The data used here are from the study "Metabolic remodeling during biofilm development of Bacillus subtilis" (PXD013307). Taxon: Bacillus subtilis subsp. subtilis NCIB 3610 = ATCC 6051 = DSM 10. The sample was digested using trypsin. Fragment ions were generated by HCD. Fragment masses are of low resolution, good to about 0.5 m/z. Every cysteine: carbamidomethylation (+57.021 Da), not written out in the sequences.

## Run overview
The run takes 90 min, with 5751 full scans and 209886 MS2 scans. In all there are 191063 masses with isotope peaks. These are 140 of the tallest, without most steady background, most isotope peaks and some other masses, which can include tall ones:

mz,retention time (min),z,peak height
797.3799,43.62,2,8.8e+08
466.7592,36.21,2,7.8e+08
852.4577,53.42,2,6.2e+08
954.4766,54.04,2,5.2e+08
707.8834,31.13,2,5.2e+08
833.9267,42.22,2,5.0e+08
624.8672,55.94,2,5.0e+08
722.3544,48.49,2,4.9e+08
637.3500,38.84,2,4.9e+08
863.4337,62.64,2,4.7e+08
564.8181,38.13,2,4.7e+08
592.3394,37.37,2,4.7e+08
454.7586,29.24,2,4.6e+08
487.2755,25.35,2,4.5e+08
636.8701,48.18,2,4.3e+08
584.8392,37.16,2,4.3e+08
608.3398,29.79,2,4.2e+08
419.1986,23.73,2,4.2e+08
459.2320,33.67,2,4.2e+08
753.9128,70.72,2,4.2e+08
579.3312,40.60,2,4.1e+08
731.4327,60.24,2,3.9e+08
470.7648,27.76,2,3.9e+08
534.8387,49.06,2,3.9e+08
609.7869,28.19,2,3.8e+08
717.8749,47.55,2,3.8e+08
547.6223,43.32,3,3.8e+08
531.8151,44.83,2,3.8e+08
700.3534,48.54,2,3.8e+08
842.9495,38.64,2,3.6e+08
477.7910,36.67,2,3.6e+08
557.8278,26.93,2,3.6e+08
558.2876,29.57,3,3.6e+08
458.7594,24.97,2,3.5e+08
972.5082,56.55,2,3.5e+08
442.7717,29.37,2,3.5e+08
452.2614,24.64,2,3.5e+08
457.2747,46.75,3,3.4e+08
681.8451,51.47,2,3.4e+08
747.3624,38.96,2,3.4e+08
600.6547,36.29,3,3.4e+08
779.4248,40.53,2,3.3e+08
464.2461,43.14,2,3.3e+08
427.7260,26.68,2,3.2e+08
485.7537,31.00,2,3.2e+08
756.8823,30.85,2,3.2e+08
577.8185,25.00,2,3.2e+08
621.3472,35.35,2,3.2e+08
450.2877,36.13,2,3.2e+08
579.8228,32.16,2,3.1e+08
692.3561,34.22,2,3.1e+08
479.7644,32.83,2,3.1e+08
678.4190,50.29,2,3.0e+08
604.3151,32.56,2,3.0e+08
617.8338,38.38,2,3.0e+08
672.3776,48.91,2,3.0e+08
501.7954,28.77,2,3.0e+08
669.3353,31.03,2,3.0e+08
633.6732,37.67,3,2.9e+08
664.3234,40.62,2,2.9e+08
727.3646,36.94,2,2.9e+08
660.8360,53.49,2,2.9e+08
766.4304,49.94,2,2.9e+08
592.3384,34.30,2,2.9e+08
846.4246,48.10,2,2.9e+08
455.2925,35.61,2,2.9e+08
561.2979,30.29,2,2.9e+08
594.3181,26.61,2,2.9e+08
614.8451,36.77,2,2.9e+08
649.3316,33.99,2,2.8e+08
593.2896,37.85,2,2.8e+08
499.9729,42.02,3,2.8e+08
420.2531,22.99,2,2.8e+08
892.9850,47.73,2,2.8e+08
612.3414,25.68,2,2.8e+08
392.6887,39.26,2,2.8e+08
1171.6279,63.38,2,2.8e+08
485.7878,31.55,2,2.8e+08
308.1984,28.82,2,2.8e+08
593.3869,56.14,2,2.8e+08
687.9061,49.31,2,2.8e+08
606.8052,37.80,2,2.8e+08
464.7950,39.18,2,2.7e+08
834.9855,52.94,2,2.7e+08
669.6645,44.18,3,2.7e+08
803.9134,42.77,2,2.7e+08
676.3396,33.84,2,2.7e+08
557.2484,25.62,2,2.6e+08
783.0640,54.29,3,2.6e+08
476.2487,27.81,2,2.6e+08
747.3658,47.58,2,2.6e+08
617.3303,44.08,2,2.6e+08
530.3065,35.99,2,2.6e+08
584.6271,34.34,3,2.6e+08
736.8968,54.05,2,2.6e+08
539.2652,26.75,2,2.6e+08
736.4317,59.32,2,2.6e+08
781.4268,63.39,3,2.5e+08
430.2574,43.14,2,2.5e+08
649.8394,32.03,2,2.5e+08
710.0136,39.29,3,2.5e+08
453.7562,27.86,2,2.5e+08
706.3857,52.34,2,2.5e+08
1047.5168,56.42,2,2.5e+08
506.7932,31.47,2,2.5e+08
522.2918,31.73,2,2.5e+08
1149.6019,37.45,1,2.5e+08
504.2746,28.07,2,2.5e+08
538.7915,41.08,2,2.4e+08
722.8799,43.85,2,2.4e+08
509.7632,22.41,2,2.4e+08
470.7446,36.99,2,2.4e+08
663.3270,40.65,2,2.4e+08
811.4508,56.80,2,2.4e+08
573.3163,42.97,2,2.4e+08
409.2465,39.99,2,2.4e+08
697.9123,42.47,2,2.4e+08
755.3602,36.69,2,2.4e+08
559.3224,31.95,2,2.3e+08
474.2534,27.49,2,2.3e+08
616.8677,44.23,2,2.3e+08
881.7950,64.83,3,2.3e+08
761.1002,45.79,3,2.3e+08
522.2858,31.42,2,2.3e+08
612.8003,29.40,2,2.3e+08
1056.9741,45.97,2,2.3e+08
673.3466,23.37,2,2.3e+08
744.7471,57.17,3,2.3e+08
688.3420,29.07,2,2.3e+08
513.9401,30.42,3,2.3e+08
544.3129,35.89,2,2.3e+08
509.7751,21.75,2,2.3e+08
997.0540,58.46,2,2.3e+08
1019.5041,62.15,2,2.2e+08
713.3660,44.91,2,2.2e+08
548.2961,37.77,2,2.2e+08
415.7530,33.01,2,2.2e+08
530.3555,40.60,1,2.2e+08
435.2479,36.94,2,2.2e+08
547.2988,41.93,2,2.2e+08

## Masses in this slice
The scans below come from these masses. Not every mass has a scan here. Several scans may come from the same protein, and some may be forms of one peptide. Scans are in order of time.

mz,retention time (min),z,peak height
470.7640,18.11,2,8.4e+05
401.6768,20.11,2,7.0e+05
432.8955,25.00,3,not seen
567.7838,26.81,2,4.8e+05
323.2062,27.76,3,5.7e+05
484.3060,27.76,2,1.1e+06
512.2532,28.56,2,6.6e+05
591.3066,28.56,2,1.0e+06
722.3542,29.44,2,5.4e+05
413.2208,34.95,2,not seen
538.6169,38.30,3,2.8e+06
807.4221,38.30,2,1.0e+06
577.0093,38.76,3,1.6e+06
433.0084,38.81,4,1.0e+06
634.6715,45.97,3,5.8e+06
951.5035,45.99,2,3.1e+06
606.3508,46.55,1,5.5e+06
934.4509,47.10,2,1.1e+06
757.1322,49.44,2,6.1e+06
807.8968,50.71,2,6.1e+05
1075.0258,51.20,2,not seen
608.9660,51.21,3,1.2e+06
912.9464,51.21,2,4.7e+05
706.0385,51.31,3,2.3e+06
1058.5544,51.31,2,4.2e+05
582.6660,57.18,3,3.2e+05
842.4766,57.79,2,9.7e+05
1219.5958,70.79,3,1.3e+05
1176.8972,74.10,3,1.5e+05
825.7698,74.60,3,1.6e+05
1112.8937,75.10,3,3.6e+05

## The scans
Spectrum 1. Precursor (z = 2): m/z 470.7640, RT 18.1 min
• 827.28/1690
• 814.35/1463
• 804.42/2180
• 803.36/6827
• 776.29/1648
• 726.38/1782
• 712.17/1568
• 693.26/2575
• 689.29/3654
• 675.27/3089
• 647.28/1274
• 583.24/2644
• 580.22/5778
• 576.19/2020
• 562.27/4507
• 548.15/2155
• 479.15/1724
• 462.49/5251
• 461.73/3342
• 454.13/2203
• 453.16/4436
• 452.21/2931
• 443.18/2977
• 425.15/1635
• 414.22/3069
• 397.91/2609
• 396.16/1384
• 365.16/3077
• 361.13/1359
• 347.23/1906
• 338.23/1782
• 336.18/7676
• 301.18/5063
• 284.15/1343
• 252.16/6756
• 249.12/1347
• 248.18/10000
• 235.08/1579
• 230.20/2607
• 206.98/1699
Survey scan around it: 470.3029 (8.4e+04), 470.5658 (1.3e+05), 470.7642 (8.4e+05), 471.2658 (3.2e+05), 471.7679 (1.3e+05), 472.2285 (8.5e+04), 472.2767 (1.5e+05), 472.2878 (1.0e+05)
Rank 1: HNINTITK, probability 99%
Source protein: Manganese-binding lipoprotein MntA (mntA, O34385)
Peak identities: 235.08 = b2-NH3, 248.18 = y2, 252.16 = b2, 347.23 = b3-H2O or b6++, 361.13 = y3, 365.16 = b3, 461.73 = precursor-H2O++, 479.15 = b4, 562.27 = b5-H2O, 576.19 = y5, 580.22 = b5, 675.27 = b6-H2O, 689.29 = y6, 693.26 = b6, 776.29 = b7-H2O, 803.36 = y7, 804.42 = y7 isotope

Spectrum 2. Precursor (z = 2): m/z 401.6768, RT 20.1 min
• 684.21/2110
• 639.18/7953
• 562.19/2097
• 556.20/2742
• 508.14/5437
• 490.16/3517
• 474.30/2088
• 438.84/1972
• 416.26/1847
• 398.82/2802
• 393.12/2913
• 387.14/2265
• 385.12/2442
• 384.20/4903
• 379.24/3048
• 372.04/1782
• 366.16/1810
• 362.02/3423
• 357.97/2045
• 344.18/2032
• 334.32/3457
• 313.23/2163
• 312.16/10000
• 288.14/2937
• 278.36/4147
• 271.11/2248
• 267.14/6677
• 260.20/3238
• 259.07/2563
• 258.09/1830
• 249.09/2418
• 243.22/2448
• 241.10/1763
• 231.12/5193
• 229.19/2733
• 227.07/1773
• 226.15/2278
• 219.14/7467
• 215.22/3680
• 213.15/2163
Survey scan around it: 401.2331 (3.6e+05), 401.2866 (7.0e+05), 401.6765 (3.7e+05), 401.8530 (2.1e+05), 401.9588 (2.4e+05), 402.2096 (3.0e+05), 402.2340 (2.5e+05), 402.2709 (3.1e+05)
Rank 1: unknown

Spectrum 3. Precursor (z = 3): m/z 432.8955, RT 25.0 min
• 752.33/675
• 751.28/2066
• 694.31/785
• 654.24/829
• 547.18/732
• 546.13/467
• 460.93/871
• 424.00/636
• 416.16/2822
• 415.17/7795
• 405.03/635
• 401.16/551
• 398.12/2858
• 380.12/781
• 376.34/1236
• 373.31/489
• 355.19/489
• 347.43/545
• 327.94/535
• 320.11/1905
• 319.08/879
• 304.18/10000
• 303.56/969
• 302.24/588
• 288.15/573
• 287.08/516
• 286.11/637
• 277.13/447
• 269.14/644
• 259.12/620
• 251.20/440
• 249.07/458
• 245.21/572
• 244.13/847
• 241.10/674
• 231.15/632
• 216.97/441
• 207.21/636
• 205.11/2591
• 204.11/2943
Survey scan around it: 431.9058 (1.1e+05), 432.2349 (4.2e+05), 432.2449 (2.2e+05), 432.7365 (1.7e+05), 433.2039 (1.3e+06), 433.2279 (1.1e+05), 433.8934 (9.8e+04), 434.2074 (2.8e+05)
Rank 1: no confident match

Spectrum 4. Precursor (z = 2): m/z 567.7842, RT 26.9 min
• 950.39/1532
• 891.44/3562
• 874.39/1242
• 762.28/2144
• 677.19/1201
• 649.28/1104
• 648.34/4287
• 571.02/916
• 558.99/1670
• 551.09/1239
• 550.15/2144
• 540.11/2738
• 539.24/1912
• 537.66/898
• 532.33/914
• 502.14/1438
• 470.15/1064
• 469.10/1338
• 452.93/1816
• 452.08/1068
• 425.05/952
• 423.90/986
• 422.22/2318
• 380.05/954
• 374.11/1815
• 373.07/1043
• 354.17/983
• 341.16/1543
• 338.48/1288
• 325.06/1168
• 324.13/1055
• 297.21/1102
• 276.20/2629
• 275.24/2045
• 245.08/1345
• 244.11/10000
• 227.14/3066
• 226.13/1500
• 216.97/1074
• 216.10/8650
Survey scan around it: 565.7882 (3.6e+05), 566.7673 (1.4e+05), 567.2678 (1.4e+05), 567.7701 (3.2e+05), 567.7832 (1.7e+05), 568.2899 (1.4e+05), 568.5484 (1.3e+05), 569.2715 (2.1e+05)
Rank 1: no peptide assigned

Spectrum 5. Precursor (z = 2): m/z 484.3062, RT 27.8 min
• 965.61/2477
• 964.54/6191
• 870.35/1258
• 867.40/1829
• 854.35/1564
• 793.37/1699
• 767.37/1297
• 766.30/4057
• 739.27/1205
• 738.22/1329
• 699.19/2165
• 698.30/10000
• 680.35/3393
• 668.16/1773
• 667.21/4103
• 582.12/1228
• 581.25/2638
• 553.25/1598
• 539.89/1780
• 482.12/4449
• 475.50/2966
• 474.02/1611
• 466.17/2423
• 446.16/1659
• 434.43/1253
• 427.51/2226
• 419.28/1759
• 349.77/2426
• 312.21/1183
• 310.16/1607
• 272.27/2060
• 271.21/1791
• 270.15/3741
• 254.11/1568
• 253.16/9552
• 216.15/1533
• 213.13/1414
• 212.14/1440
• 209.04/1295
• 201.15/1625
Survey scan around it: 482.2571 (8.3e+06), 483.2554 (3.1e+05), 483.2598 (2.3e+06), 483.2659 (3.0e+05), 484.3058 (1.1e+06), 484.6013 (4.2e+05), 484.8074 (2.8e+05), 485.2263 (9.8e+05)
Rank 1: LRPDVVIR, probability 99%
Source protein: 2-succinyl-5-enolpyruvyl-6-hydroxy-3-cyclohexene-1-carboxylate synthase (menD, P23970)
Peak identities: 253.16 = b2-NH3, 270.15 = b2, 349.77 = y6++, 475.50 = precursor-H2O++, 482.12 = b4, 553.25 = a5, 581.25 = b5, 582.12 = b5 isotope, 680.35 = b6, 698.30 = y6, 699.19 = y6 isotope, 793.37 = b7, 854.35 = y7

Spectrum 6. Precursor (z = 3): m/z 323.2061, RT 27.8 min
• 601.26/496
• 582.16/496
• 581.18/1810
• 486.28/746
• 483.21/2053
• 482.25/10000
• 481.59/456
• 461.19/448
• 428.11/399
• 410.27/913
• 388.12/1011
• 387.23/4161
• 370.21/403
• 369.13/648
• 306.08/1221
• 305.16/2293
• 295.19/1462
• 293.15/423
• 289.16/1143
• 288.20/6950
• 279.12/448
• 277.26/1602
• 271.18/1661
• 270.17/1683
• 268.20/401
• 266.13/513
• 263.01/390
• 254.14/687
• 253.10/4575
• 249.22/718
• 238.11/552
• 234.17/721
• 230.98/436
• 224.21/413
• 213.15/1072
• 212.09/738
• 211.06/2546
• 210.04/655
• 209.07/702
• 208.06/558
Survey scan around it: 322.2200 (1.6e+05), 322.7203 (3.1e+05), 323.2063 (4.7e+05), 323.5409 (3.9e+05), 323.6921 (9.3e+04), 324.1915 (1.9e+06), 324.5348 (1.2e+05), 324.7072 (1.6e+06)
The same neutral mass as scan 5, at another charge and at about the same time. The peaks in common include scan 5's b2, b4 and b5.
Rank 1: LRPDVVIR, probability 99%
Source protein: 2-succinyl-5-enolpyruvyl-6-hydroxy-3-cyclohexene-1-carboxylate synthase (menD, P23970)
Peak identities: 253.10 = b2-NH3, 270.17 = b2, 288.20 = y2, 387.23 = y3, 388.12 = y3 isotope, 482.25 = b4, 483.21 = b4 isotope, 486.28 = y4, 581.18 = b5, 582.16 = b5 isotope, 601.26 = y5

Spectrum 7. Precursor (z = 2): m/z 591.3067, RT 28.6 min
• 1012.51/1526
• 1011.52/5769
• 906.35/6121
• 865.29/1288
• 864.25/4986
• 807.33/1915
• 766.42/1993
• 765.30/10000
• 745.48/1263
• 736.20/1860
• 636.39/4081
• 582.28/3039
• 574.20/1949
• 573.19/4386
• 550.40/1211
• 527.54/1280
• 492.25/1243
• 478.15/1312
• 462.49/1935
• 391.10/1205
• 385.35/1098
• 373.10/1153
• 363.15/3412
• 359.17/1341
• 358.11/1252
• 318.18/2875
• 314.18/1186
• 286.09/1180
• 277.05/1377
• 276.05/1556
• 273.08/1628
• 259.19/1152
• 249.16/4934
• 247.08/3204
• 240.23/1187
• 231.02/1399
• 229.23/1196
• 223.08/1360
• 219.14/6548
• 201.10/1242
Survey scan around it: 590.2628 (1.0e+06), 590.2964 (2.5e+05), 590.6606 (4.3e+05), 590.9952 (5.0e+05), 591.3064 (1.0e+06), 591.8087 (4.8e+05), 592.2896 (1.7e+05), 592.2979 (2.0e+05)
Rank 1: AVFVESSVSEK, probability 99%
Source protein: Manganese-binding lipoprotein MntA (mntA, O34385)
Peak identities: 259.19 = y2-NH3, 276.05 = y2, 318.18 = b3, 363.15 = y3, 582.28 = precursor-H2O++, 636.39 = y6, 765.30 = y7, 766.42 = y7 isotope, 864.25 = y8, 865.29 = y8 isotope, 906.35 = b9, 1011.52 = y9, 1012.51 = y9 isotope

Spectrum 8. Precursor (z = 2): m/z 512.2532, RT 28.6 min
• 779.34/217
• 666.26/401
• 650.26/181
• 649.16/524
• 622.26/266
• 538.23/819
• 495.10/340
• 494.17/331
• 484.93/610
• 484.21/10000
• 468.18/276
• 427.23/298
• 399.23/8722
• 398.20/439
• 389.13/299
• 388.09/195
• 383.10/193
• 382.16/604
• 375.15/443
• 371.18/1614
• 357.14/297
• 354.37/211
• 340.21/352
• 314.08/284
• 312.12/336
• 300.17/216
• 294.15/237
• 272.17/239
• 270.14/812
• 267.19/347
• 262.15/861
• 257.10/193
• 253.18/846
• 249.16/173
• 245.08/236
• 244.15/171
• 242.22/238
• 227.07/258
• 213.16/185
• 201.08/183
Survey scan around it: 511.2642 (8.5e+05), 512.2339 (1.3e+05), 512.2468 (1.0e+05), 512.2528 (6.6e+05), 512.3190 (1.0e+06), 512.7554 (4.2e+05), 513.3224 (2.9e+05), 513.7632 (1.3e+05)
Rank 1: EDLQYLDK, probability 90%
Source protein: Manganese-binding lipoprotein MntA (mntA, O34385)
Peak identities: 227.07 = b2-H2O, 262.15 = y2, 270.14 = y4++, 340.21 = b3-H2O, 357.14 = y3-H2O, 375.15 = y3, 468.18 = b4-H2O, 538.23 = y4, 649.16 = b5, 650.26 = b5 isotope, 666.26 = y5, 779.34 = y6

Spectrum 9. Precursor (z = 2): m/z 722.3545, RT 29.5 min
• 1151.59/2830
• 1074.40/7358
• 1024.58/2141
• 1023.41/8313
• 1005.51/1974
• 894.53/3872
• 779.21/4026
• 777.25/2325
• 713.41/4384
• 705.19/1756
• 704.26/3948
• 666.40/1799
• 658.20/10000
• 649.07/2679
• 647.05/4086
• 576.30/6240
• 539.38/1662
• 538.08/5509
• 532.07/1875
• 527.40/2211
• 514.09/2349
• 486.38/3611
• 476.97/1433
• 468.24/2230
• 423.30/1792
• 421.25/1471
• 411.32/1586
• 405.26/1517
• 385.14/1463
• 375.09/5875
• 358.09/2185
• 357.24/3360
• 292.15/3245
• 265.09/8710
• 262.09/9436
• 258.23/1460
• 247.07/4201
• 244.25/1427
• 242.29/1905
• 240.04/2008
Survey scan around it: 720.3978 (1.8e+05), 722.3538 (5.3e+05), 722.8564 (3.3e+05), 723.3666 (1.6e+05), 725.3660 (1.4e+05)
Relative to scan 8, the neutral mass is about 420.20 Da heavier. The peaks in common include that scan's y2, y3, y4, y5 and y6.
Rank 1: EYKEDLQYLDK, probability 99%
Source protein: Manganese-binding lipoprotein MntA (mntA, O34385)
Peak identities: 262.09 = y2, 265.09 = a2, 375.09 = y3, 421.25 = b3, 532.07 = b4-H2O, 538.08 = y4, 576.30 = y9++, 658.20 = y10++, 666.40 = y5, 713.41 = precursor-H2O++, 779.21 = y6, 894.53 = y7, 1005.51 = y8-H2O, 1023.41 = y8, 1024.58 = y8 isotope, 1151.59 = y9

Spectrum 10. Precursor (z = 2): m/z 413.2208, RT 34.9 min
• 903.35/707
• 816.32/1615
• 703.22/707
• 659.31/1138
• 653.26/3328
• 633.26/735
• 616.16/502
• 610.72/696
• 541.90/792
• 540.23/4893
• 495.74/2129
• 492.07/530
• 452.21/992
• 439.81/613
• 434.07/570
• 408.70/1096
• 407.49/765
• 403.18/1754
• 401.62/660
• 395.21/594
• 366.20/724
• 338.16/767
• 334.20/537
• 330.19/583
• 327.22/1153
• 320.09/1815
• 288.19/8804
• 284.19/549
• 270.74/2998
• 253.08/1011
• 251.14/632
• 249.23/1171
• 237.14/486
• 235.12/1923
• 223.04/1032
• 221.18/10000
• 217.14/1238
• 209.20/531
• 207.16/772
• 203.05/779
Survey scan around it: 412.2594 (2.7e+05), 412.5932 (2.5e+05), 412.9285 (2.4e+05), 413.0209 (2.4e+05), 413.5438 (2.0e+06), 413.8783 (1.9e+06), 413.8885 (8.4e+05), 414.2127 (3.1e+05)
Rank 1: unknown

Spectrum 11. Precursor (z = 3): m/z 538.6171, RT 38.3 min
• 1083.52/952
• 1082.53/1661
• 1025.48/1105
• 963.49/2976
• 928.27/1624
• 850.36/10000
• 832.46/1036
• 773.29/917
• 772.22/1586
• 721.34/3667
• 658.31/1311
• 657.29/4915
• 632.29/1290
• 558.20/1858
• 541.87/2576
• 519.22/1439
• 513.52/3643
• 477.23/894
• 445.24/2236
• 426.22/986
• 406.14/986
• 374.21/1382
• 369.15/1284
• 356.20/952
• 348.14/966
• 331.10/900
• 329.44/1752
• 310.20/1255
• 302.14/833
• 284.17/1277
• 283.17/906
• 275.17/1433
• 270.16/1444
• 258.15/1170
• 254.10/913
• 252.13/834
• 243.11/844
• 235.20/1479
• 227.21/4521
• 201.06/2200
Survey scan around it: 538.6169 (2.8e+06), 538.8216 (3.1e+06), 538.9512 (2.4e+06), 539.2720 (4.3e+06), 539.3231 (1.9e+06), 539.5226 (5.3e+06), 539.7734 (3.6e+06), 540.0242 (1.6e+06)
Rank 1: VTSLMGPGVDPHLYK, probability 99%
Source protein: Manganese-binding lipoprotein MntA (mntA, O34385)
Peak identities: 201.06 = b2, 270.16 = b3-H2O, 310.20 = y2, 406.14 = y3-NH3, 513.52 = y9++, 541.87 = y10++, 657.29 = y5, 658.31 = y5 isotope, 772.22 = y6, 773.29 = y6 isotope, 928.27 = y8, 1025.48 = y9, 1082.53 = y10, 1083.52 = y10 isotope

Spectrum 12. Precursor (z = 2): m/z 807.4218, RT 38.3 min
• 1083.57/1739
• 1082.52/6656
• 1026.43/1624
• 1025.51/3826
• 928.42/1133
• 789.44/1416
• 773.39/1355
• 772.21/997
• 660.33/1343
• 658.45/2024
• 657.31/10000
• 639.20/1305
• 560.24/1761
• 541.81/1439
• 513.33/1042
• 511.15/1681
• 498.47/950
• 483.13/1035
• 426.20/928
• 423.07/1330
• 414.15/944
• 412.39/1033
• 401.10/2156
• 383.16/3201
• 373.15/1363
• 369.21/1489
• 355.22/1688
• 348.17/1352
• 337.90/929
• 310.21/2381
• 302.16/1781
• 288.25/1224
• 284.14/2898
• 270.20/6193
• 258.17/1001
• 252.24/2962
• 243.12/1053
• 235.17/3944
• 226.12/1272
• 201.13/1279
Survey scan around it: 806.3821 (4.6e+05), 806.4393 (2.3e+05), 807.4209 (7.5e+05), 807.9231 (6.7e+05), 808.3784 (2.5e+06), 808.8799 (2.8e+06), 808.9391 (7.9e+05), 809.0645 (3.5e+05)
Same neutral mass as scan 11, at another charge and at about the same time. Shared peaks include that scan's y2, y5, y6, y8, y9, y9++, y10 and y10++.
Rank 1: VTSLMGPGVDPHLYK, probability 99%
Source protein: Manganese-binding lipoprotein MntA (mntA, O34385)
Peak identities: 201.13 = b2, 270.20 = b3-H2O, 310.21 = y2, 373.15 = a4, 383.16 = b4-H2O, 401.10 = b4, 423.07 = y3, 513.33 = y9++, 541.81 = y10++, 560.24 = y4, 657.31 = y5, 658.45 = y5 isotope, 772.21 = y6, 928.42 = y8, 1025.51 = y9, 1026.43 = y9 isotope, 1082.52 = y10, 1083.57 = y10 isotope

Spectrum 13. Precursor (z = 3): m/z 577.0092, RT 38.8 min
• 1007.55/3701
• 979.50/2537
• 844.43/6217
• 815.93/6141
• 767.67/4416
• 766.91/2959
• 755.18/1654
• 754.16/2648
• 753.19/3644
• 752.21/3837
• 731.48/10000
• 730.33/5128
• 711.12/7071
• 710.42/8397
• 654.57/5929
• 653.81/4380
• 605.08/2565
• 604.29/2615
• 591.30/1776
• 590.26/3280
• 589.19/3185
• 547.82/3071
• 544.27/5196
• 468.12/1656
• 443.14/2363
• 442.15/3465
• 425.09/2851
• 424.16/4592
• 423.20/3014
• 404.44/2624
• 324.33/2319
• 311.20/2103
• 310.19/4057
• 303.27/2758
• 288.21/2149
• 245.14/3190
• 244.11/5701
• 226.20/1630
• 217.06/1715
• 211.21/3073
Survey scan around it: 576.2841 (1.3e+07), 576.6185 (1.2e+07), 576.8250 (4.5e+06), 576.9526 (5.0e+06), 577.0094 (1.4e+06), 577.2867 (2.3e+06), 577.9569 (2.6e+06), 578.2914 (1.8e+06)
Rank 1: VPIIVLTADRPHELR, probability 99%
Source protein: 2-succinyl-5-enolpyruvyl-6-hydroxy-3-cyclohexene-1-carboxylate synthase (menD, P23970)
Peak identities: 288.21 = y2, 310.19 = b3, 404.44 = b8++ or y6++, 423.20 = b4, 544.27 = y14+++, 547.82 = y9++, 604.29 = y10++, 653.81 = y11++, 710.42 = y12++, 766.91 = y13++, 815.93 = y14++

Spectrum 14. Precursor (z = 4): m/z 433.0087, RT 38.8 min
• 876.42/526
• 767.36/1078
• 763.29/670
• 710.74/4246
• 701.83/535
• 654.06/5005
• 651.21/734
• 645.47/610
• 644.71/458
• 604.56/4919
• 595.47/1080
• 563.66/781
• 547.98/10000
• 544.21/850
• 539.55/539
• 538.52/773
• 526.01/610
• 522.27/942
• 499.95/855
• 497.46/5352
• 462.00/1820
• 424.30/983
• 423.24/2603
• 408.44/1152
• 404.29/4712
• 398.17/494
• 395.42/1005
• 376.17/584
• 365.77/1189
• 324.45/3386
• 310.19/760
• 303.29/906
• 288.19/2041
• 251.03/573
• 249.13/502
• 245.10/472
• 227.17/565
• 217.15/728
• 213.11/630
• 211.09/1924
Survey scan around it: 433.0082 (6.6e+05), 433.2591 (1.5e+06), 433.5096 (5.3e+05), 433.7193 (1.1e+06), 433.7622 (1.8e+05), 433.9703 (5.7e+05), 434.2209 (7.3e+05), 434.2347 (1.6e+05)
Same neutral mass as scan 13, at another charge and at about the same time. The peaks in common include scan 13's b4, y2, y9++, y10++, y11++, y12++, y13++ and y14+++.
Rank 1: VPIIVLTADRPHELR, probability 99%
Source protein: 2-succinyl-5-enolpyruvyl-6-hydroxy-3-cyclohexene-1-carboxylate synthase (menD, P23970)
Peak identities: 288.19 = y2, 310.19 = b3, 365.77 = y9+++, 404.29 = b8++, 423.24 = b4, 424.30 = b4 isotope, 462.00 = y7++ or b9++, 497.46 = y8++, 522.27 = b5, 544.21 = y14+++, 547.98 = y9++, 595.47 = y10-H2O++, 604.56 = y10++, 651.21 = y5, 654.06 = y11++, 710.74 = y12++, 767.36 = y13++

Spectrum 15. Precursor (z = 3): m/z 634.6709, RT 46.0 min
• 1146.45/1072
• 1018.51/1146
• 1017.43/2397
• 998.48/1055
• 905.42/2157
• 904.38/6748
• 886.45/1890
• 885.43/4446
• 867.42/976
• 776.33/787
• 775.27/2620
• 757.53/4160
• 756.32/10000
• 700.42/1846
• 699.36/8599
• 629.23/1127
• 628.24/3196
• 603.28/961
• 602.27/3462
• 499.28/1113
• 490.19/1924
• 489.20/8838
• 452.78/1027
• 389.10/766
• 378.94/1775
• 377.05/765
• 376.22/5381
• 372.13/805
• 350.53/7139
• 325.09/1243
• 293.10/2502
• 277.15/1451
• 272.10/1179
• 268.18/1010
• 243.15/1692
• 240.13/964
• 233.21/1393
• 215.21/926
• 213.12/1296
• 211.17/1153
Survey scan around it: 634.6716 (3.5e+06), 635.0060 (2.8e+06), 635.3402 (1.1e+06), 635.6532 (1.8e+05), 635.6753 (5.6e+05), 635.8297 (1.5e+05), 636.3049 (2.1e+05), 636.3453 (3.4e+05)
Rank 1: KQELEFELEGPIISNR, probability 99%
Source protein: Uncharacterized protein YslB (yslB, P42955)
Peak identities: 240.13 = b2-NH3, 272.10 = y2-NH3, 376.22 = y3, 377.05 = y3 isotope, 452.78 = b7++, 489.20 = y4, 490.19 = y4 isotope, 499.28 = b4, 602.27 = y5, 603.28 = y5 isotope, 628.24 = b5, 629.23 = b5 isotope, 699.36 = y6, 700.42 = y6 isotope, 756.32 = y7, 775.27 = b6, 776.33 = b6 isotope, 867.42 = y8-H2O, 885.43 = y8, 886.45 = y8 isotope, 904.38 = b7, 905.42 = b7 isotope, 998.48 = y9, 1017.43 = b8, 1018.51 = b8 isotope, 1146.45 = b9

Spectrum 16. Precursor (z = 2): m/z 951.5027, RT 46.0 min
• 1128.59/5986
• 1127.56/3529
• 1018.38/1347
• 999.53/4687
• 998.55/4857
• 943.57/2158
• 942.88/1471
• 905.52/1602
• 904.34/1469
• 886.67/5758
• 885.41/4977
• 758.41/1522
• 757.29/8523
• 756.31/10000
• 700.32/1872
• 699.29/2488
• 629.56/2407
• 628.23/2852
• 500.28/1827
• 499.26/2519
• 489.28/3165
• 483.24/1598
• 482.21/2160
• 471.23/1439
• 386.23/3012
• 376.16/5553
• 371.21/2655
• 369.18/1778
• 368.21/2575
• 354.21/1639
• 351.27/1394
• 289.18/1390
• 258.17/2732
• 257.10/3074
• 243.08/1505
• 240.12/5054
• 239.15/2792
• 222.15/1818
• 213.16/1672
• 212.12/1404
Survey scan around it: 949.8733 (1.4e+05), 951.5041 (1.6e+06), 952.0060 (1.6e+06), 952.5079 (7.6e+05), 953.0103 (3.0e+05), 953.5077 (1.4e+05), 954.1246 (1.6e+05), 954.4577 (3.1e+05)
Same neutral mass as scan 15, at another charge and at about the same time. The peaks in common include scan 15's b5, b7, y3, y4, y6, y7, y8 and y9.
Rank 1: KQELEFELEGPIISNR, probability 99%
Source protein: Uncharacterized protein YslB (yslB, P42955)
Peak identities: 239.15 = b2-H2O, 240.12 = b2-NH3, 257.10 = b2, 289.18 = y2, 368.21 = b3-H2O, 376.16 = y3, 386.23 = b3, 471.23 = a4 or y4-H2O, 482.21 = b4-NH3, 489.28 = y4, 499.26 = b4, 628.23 = b5, 699.29 = y6, 756.31 = y7, 885.41 = y8, 904.34 = b7, 998.55 = y9, 1127.56 = y10, 1128.59 = b9-H2O

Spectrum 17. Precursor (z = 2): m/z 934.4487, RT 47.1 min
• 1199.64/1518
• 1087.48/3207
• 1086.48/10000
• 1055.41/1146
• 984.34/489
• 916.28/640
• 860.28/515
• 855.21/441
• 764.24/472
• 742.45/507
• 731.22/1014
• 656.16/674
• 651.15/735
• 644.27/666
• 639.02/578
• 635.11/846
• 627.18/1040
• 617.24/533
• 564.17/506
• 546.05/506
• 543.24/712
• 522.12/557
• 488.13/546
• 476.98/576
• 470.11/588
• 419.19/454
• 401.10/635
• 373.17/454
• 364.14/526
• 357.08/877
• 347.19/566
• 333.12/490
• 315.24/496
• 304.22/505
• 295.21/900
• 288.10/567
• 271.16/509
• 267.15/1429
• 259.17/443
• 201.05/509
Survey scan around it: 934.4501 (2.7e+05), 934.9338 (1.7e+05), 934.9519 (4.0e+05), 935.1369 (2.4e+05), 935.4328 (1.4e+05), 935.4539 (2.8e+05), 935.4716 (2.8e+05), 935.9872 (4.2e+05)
Rank 1: FFTDSALPEESPQMLR, probability 99%
Source protein: 2-succinyl-5-enolpyruvyl-6-hydroxy-3-cyclohexene-1-carboxylate synthase (menD, P23970)
Peak identities: 267.15 = a2, 271.16 = y2-NH3, 288.10 = y2, 295.21 = b2, 401.10 = y3-H2O, 419.19 = y3, 644.27 = y5, 651.15 = b6-H2O, 731.22 = y6, 764.24 = b7-H2O, 860.28 = y7, 1086.48 = y9, 1087.48 = y9 isotope, 1199.64 = y10

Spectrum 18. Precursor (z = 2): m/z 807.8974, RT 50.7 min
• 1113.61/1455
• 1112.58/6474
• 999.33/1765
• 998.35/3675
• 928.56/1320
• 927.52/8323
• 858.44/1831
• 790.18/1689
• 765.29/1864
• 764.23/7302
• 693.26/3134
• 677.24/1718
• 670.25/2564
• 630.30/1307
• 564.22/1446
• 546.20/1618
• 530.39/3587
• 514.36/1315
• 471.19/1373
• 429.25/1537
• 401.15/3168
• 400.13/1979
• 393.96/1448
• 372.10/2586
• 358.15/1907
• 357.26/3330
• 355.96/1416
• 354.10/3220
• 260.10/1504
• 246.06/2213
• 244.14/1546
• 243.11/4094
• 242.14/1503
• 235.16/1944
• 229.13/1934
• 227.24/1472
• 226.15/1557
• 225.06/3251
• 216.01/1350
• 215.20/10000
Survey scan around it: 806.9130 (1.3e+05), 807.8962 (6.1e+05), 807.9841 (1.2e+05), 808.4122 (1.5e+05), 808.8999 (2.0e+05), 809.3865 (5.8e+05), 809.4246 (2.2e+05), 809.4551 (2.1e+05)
Rank 1: EIEMNAYAYELIR, probability 99%
Source protein: Uncharacterized protein YslB (yslB, P42955)
Peak identities: 215.20 = a2, 225.06 = b2-H2O, 243.11 = b2, 354.10 = b3-H2O, 372.10 = b3, 401.15 = y3, 530.39 = y4, 670.25 = b6-H2O, 693.26 = y5, 764.23 = y6, 765.29 = y6 isotope, 927.52 = y7, 928.56 = y7 isotope, 998.35 = y8, 999.33 = y8 isotope, 1112.58 = y9, 1113.61 = y9 isotope

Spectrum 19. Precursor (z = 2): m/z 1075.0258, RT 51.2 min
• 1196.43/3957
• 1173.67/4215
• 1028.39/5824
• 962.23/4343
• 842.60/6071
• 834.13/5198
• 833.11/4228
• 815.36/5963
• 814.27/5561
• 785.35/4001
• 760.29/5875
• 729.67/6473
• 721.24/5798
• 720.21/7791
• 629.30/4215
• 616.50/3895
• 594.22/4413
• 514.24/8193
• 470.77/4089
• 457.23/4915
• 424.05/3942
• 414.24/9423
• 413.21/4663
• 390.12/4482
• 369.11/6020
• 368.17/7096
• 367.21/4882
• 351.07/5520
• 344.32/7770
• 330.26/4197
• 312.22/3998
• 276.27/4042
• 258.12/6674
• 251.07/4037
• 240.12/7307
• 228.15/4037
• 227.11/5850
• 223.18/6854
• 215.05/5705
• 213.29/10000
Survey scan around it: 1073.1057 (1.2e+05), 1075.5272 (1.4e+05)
Rank 1: VLVTAHDAFAYFGNEYGFK, probability 90%
Source protein: Manganese-binding lipoprotein MntA (mntA, O34385)
Peak identities: 312.22 = b3, 351.07 = y3, 413.21 = b4, 514.24 = y4, 814.27 = y7

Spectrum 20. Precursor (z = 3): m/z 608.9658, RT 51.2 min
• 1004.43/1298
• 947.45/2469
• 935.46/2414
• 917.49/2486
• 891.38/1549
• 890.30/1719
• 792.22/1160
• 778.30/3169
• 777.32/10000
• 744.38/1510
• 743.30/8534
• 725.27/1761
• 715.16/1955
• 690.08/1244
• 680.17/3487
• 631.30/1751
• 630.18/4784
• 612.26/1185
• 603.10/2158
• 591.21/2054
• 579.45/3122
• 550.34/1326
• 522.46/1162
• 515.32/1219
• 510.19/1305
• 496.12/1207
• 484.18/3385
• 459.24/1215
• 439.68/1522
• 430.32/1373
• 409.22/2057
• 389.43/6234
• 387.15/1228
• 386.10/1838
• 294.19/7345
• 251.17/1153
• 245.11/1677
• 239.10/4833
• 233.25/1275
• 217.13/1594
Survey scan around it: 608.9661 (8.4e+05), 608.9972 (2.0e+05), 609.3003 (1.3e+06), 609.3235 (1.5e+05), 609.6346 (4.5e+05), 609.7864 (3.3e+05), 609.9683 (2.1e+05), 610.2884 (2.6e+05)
Rank 1: THFEDLFGTPTGLDFK, probability 99%
Source protein: 2-succinyl-5-enolpyruvyl-6-hydroxy-3-cyclohexene-1-carboxylate synthase (menD, P23970)
Peak identities: 239.10 = b2, 294.19 = y2, 386.10 = b3, 389.43 = y7++, 409.22 = y3, 439.68 = y8++, 459.24 = y9-H2O++, 515.32 = b4, 579.45 = y5, 603.10 = precursor-H2O+++, 612.26 = b5-H2O, 630.18 = b5, 631.30 = b5 isotope, 680.17 = y6, 725.27 = b6-H2O, 743.30 = b6, 744.38 = b6 isotope, 777.32 = y7, 778.30 = y7 isotope, 890.30 = b7, 917.49 = y9-H2O, 935.46 = y9, 947.45 = b8

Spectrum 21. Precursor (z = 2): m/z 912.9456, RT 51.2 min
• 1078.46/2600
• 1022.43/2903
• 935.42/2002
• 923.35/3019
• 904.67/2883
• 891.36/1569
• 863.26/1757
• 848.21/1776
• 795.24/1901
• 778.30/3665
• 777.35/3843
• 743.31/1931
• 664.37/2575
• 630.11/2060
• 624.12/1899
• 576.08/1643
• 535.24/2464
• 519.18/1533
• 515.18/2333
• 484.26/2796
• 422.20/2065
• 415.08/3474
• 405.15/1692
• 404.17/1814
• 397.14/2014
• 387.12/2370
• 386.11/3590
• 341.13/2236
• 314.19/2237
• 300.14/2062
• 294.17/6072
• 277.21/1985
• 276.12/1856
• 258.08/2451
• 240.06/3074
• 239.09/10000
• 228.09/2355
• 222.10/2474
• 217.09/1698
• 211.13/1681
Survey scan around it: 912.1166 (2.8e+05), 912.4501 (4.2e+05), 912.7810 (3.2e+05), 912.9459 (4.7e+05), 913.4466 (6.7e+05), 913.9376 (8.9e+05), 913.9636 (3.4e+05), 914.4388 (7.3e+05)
Same neutral mass as scan 20, at another charge and at about the same time. Shared peaks include that scan's b2, b3, b4, b5, b6, y2, y7 and y9.
Rank 1: THFEDLFGTPTGLDFK, probability 99%
Source protein: 2-succinyl-5-enolpyruvyl-6-hydroxy-3-cyclohexene-1-carboxylate synthase (menD, P23970)
Peak identities: 211.13 = a2, 239.09 = b2, 276.12 = y2-H2O, 294.17 = y2, 386.11 = b3, 515.18 = b4, 630.11 = b5, 743.31 = b6, 777.35 = y7, 935.42 = y9

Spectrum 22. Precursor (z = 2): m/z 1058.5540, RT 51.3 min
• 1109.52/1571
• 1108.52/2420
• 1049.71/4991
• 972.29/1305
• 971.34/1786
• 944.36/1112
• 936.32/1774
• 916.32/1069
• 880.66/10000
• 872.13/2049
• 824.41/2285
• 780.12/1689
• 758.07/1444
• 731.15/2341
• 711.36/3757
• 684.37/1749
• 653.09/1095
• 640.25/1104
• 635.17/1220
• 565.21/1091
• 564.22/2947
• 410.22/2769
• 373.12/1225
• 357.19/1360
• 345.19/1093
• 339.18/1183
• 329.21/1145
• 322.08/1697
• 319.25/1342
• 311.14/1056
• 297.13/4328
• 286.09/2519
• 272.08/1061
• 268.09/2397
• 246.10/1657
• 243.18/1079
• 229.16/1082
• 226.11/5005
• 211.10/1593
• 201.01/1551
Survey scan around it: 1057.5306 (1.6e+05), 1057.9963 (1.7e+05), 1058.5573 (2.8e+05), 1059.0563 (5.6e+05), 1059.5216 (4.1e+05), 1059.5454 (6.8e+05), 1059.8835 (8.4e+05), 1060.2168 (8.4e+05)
Rank 1: EVGAPQAINQHFLFGNFVK, probability 99%
Source protein: 2-succinyl-5-enolpyruvyl-6-hydroxy-3-cyclohexene-1-carboxylate synthase (menD, P23970)
Peak identities: 201.01 = a2, 211.10 = b2-H2O, 229.16 = b2 or y2-NH3, 246.10 = y2, 268.09 = b3-H2O, 286.09 = b3, 329.21 = a4, 339.18 = b4-H2O, 357.19 = b4, 564.22 = y5 or b6-H2O, 635.17 = b7-H2O, 711.36 = y6, 824.41 = y7, 880.66 = y15++, 944.36 = y17++, 971.34 = y8, 972.29 = y8 isotope, 1049.71 = precursor-H2O++, 1108.52 = y9, 1109.52 = y9 isotope

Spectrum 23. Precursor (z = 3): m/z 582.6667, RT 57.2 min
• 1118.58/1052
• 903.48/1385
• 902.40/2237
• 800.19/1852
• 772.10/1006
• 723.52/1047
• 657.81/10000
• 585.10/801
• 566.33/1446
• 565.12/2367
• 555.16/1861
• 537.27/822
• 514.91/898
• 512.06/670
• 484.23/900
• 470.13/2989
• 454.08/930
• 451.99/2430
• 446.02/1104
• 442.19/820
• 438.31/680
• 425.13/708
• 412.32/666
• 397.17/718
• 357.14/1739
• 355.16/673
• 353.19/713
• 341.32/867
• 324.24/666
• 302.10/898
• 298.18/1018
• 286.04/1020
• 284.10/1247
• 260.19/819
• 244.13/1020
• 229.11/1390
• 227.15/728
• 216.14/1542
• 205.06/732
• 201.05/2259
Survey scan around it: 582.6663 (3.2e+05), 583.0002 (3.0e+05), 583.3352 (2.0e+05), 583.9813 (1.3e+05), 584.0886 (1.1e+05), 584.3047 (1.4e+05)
Rank 1: FGPMPVSKPVFLWLK, probability 99%
Source protein: 2-succinyl-5-enolpyruvyl-6-hydroxy-3-cyclohexene-1-carboxylate synthase (menD, P23970)
Peak identities: 205.06 = b2, 260.19 = y2, 284.10 = b3-H2O, 302.10 = b3, 446.02 = y3, 451.99 = y7++, 514.91 = y13+++, 657.81 = y11++, 800.19 = y14++ or b14++, 902.40 = y7, 903.48 = y7 isotope

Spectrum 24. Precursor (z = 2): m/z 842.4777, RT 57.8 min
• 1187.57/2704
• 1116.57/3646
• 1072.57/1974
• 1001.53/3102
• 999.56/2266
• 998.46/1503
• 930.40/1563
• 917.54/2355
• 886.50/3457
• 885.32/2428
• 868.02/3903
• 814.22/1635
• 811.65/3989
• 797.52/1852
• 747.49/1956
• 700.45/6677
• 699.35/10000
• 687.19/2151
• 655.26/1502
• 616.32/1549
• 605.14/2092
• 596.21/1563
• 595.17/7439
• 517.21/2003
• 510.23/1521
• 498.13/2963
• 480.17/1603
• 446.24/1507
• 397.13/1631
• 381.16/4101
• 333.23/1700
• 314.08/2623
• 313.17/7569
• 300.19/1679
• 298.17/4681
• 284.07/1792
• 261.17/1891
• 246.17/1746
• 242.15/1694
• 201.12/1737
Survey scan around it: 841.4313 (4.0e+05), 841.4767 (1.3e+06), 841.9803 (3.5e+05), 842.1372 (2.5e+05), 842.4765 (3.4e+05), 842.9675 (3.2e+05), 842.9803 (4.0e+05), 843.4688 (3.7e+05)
Rank 1: ALQYPILADPLSNLR, probability 90%
Source protein: 2-succinyl-5-enolpyruvyl-6-hydroxy-3-cyclohexene-1-carboxylate synthase (menD, P23970)
Peak identities: 313.17 = b3, 605.14 = y11++, 699.35 = y6, 814.22 = y7, 885.32 = y8, 998.46 = y9

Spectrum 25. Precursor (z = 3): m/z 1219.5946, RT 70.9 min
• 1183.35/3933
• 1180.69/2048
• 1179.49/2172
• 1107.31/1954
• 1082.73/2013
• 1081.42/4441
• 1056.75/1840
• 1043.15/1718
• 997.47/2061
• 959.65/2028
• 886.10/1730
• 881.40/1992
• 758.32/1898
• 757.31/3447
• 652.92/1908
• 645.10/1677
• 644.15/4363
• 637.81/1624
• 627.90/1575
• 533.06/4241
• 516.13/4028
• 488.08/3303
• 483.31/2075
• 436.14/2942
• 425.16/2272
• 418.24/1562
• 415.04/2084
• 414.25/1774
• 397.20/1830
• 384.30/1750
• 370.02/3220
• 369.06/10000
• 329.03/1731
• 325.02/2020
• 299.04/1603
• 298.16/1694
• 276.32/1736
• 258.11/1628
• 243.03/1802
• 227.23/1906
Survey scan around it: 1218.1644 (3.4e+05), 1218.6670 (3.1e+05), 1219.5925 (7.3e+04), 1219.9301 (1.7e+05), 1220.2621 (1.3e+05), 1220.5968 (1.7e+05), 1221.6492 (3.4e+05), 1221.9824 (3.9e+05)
Rank 1: EPCFQLEAGFIAEQIQLMNDQIAESYEQVKK, probability 60%
Source protein: Uncharacterized protein YslB (yslB, P42955), if the peptide is right
Peak identities: 227.23 = b2, 258.11 = y2-NH3, 369.06 = b3-H2O, 370.02 = b3-H2O isotope, 516.13 = b4-H2O, 644.15 = b5-H2O, 645.10 = b5-H2O isotope, 757.31 = b6-H2O, 881.40 = y7, 1081.42 = y9, 1179.49 = b10, 1180.69 = b10 isotope, 1183.35 = y20++

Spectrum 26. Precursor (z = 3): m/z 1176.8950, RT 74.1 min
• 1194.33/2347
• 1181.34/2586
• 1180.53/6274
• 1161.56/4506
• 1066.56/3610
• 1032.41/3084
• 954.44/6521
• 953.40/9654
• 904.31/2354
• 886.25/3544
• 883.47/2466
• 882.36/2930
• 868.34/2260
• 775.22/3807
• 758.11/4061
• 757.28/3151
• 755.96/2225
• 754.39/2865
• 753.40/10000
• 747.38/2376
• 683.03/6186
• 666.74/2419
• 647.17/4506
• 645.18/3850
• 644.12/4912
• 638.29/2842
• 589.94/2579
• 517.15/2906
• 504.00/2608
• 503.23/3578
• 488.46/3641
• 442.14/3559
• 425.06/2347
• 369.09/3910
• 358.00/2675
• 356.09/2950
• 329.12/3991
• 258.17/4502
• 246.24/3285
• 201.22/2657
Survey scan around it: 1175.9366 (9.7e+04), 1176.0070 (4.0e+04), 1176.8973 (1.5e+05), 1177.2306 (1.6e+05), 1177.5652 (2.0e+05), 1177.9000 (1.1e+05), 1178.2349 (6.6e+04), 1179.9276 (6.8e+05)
Rank 1: EPCFQLEAGFIAEQIQLMNDQIAESYEQVK, probability 90%
Source protein: Uncharacterized protein YslB (yslB, P42955)
Peak identities: 246.24 = y2, 369.09 = b3-H2O, 503.23 = y4, 517.15 = b4-NH3 or b9++, 753.40 = y6, 754.39 = y6 isotope, 757.28 = b6-H2O, 775.22 = b6, 882.36 = y7, 904.31 = b7, 953.40 = y8, 954.44 = y8 isotope, 1032.41 = b9, 1066.56 = y9

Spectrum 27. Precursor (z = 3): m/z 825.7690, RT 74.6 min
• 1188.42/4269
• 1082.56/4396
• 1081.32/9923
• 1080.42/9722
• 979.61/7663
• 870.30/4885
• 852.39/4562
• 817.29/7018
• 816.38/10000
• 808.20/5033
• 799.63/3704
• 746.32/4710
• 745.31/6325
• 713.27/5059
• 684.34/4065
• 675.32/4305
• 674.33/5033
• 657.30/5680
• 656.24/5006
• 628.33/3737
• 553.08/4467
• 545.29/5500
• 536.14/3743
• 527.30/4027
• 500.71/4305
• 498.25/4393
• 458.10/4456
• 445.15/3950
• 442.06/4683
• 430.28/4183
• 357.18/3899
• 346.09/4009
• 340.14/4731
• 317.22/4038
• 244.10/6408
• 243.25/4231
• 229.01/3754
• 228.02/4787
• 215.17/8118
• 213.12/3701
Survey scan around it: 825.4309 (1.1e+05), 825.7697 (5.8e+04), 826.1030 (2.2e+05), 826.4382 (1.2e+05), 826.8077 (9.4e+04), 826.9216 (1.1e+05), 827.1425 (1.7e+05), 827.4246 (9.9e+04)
Rank 1: TIDQLLDAPLESVTYAAEDLGIK, probability 99%
Source protein: Uncharacterized protein YunC (yunC, O32132)
Peak identities: 215.17 = b2, 317.22 = y3, 430.28 = y4, 458.10 = b4, 545.29 = y5, 674.33 = y6, 684.34 = b6, 745.31 = y7, 816.38 = y8, 870.30 = b8, 979.61 = y9

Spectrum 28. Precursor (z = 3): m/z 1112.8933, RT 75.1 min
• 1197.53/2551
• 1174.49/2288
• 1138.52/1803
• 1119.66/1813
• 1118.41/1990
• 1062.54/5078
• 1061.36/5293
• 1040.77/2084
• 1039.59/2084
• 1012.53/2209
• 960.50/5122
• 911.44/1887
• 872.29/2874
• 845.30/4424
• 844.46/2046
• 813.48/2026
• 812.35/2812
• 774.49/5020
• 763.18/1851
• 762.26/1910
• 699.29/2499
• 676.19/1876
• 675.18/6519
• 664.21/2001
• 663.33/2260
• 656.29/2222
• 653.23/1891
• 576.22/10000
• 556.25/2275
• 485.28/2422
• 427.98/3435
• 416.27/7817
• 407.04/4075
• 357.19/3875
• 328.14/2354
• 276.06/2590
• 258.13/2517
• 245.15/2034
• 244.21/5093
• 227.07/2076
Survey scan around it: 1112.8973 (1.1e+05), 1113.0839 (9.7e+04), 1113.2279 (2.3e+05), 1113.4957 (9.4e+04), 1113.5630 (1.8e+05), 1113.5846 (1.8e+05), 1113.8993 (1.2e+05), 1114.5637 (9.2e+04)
Rank 1: TVNPITHYIGSFIDEFALSGITDAVVCPGSR, probability 90%
Source protein: 2-succinyl-5-enolpyruvyl-6-hydroxy-3-cyclohexene-1-carboxylate synthase (menD, P23970)
Peak identities: 416.27 = y4, 576.22 = y5, 675.18 = y6, 676.19 = y6 isotope, 774.49 = y7, 844.46 = b15++, 845.30 = y8, 960.50 = y9, 1039.59 = b9, 1061.36 = y10, 1138.52 = b21++, 1174.49 = y11

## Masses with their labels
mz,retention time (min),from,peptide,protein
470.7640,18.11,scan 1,HNINTITK,mntA
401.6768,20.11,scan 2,unlabelled,-
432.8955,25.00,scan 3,unlabelled,-
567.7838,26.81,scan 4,unlabelled,-
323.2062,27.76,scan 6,LRPDVVIR,menD
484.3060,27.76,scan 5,LRPDVVIR,menD
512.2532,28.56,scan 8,EDLQYLDK,mntA
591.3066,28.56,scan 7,AVFVESSVSEK,mntA
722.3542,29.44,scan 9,EYKEDLQYLDK,mntA
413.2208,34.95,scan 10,unlabelled,-
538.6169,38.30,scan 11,VTSLMGPGVDPHLYK,mntA
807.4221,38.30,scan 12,VTSLMGPGVDPHLYK,mntA
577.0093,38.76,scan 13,VPIIVLTADRPHELR,menD
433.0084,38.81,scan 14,VPIIVLTADRPHELR,menD
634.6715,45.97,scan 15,KQELEFELEGPIISNR,yslB
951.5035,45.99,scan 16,KQELEFELEGPIISNR,yslB
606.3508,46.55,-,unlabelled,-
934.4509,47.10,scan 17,FFTDSALPEESPQMLR,menD
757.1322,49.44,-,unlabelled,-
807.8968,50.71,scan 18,EIEMNAYAYELIR,yslB
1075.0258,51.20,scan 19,VLVTAHDAFAYFGNEYGFK,mntA
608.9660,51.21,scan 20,THFEDLFGTPTGLDFK,menD
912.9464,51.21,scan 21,THFEDLFGTPTGLDFK,menD
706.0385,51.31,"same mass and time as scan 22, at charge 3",EVGAPQAINQHFLFGNFVK,menD
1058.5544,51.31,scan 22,EVGAPQAINQHFLFGNFVK,menD
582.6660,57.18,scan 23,FGPMPVSKPVFLWLK,menD
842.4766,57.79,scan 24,ALQYPILADPLSNLR,menD
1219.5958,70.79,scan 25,EPCFQLEAGFIAEQIQLMNDQIAESYEQVKK (uncertain),"yslB, if the peptide is right"
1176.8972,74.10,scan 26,EPCFQLEAGFIAEQIQLMNDQIAESYEQVK,yslB
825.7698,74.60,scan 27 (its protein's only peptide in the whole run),TIDQLLDAPLESVTYAAEDLGIK,yunC (rests on one peptide)
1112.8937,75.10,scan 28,TVNPITHYIGSFIDEFALSGITDAVVCPGSR,menD

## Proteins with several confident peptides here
- Scans 1, 7, 8, 9, 11, 12 and 19: 6 peptides of Manganese-binding lipoprotein MntA (mntA, O34385). These scans cover residues 55-69, 168-178, 193-211, 243-253 and 296-303 of its 306 residues.
- Scans 5, 6, 13, 14, 17, 20, 21, 22, 23, 24 and 28: 8 peptides of 2-succinyl-5-enolpyruvyl-6-hydroxy-3-cyclohexene-1-carboxylate synthase (menD, P23970). These scans cover residues 2-32, 97-146, 244-258, 284-306 and 500-515 of its 580 residues.
- Scans 15, 16, 18 and 26: 3 peptides of Uncharacterized protein YslB (yslB, P42955). These scans cover residues 14-26, 80-95 and 101-130 of its 148 residues. Scan 25 may belong here too.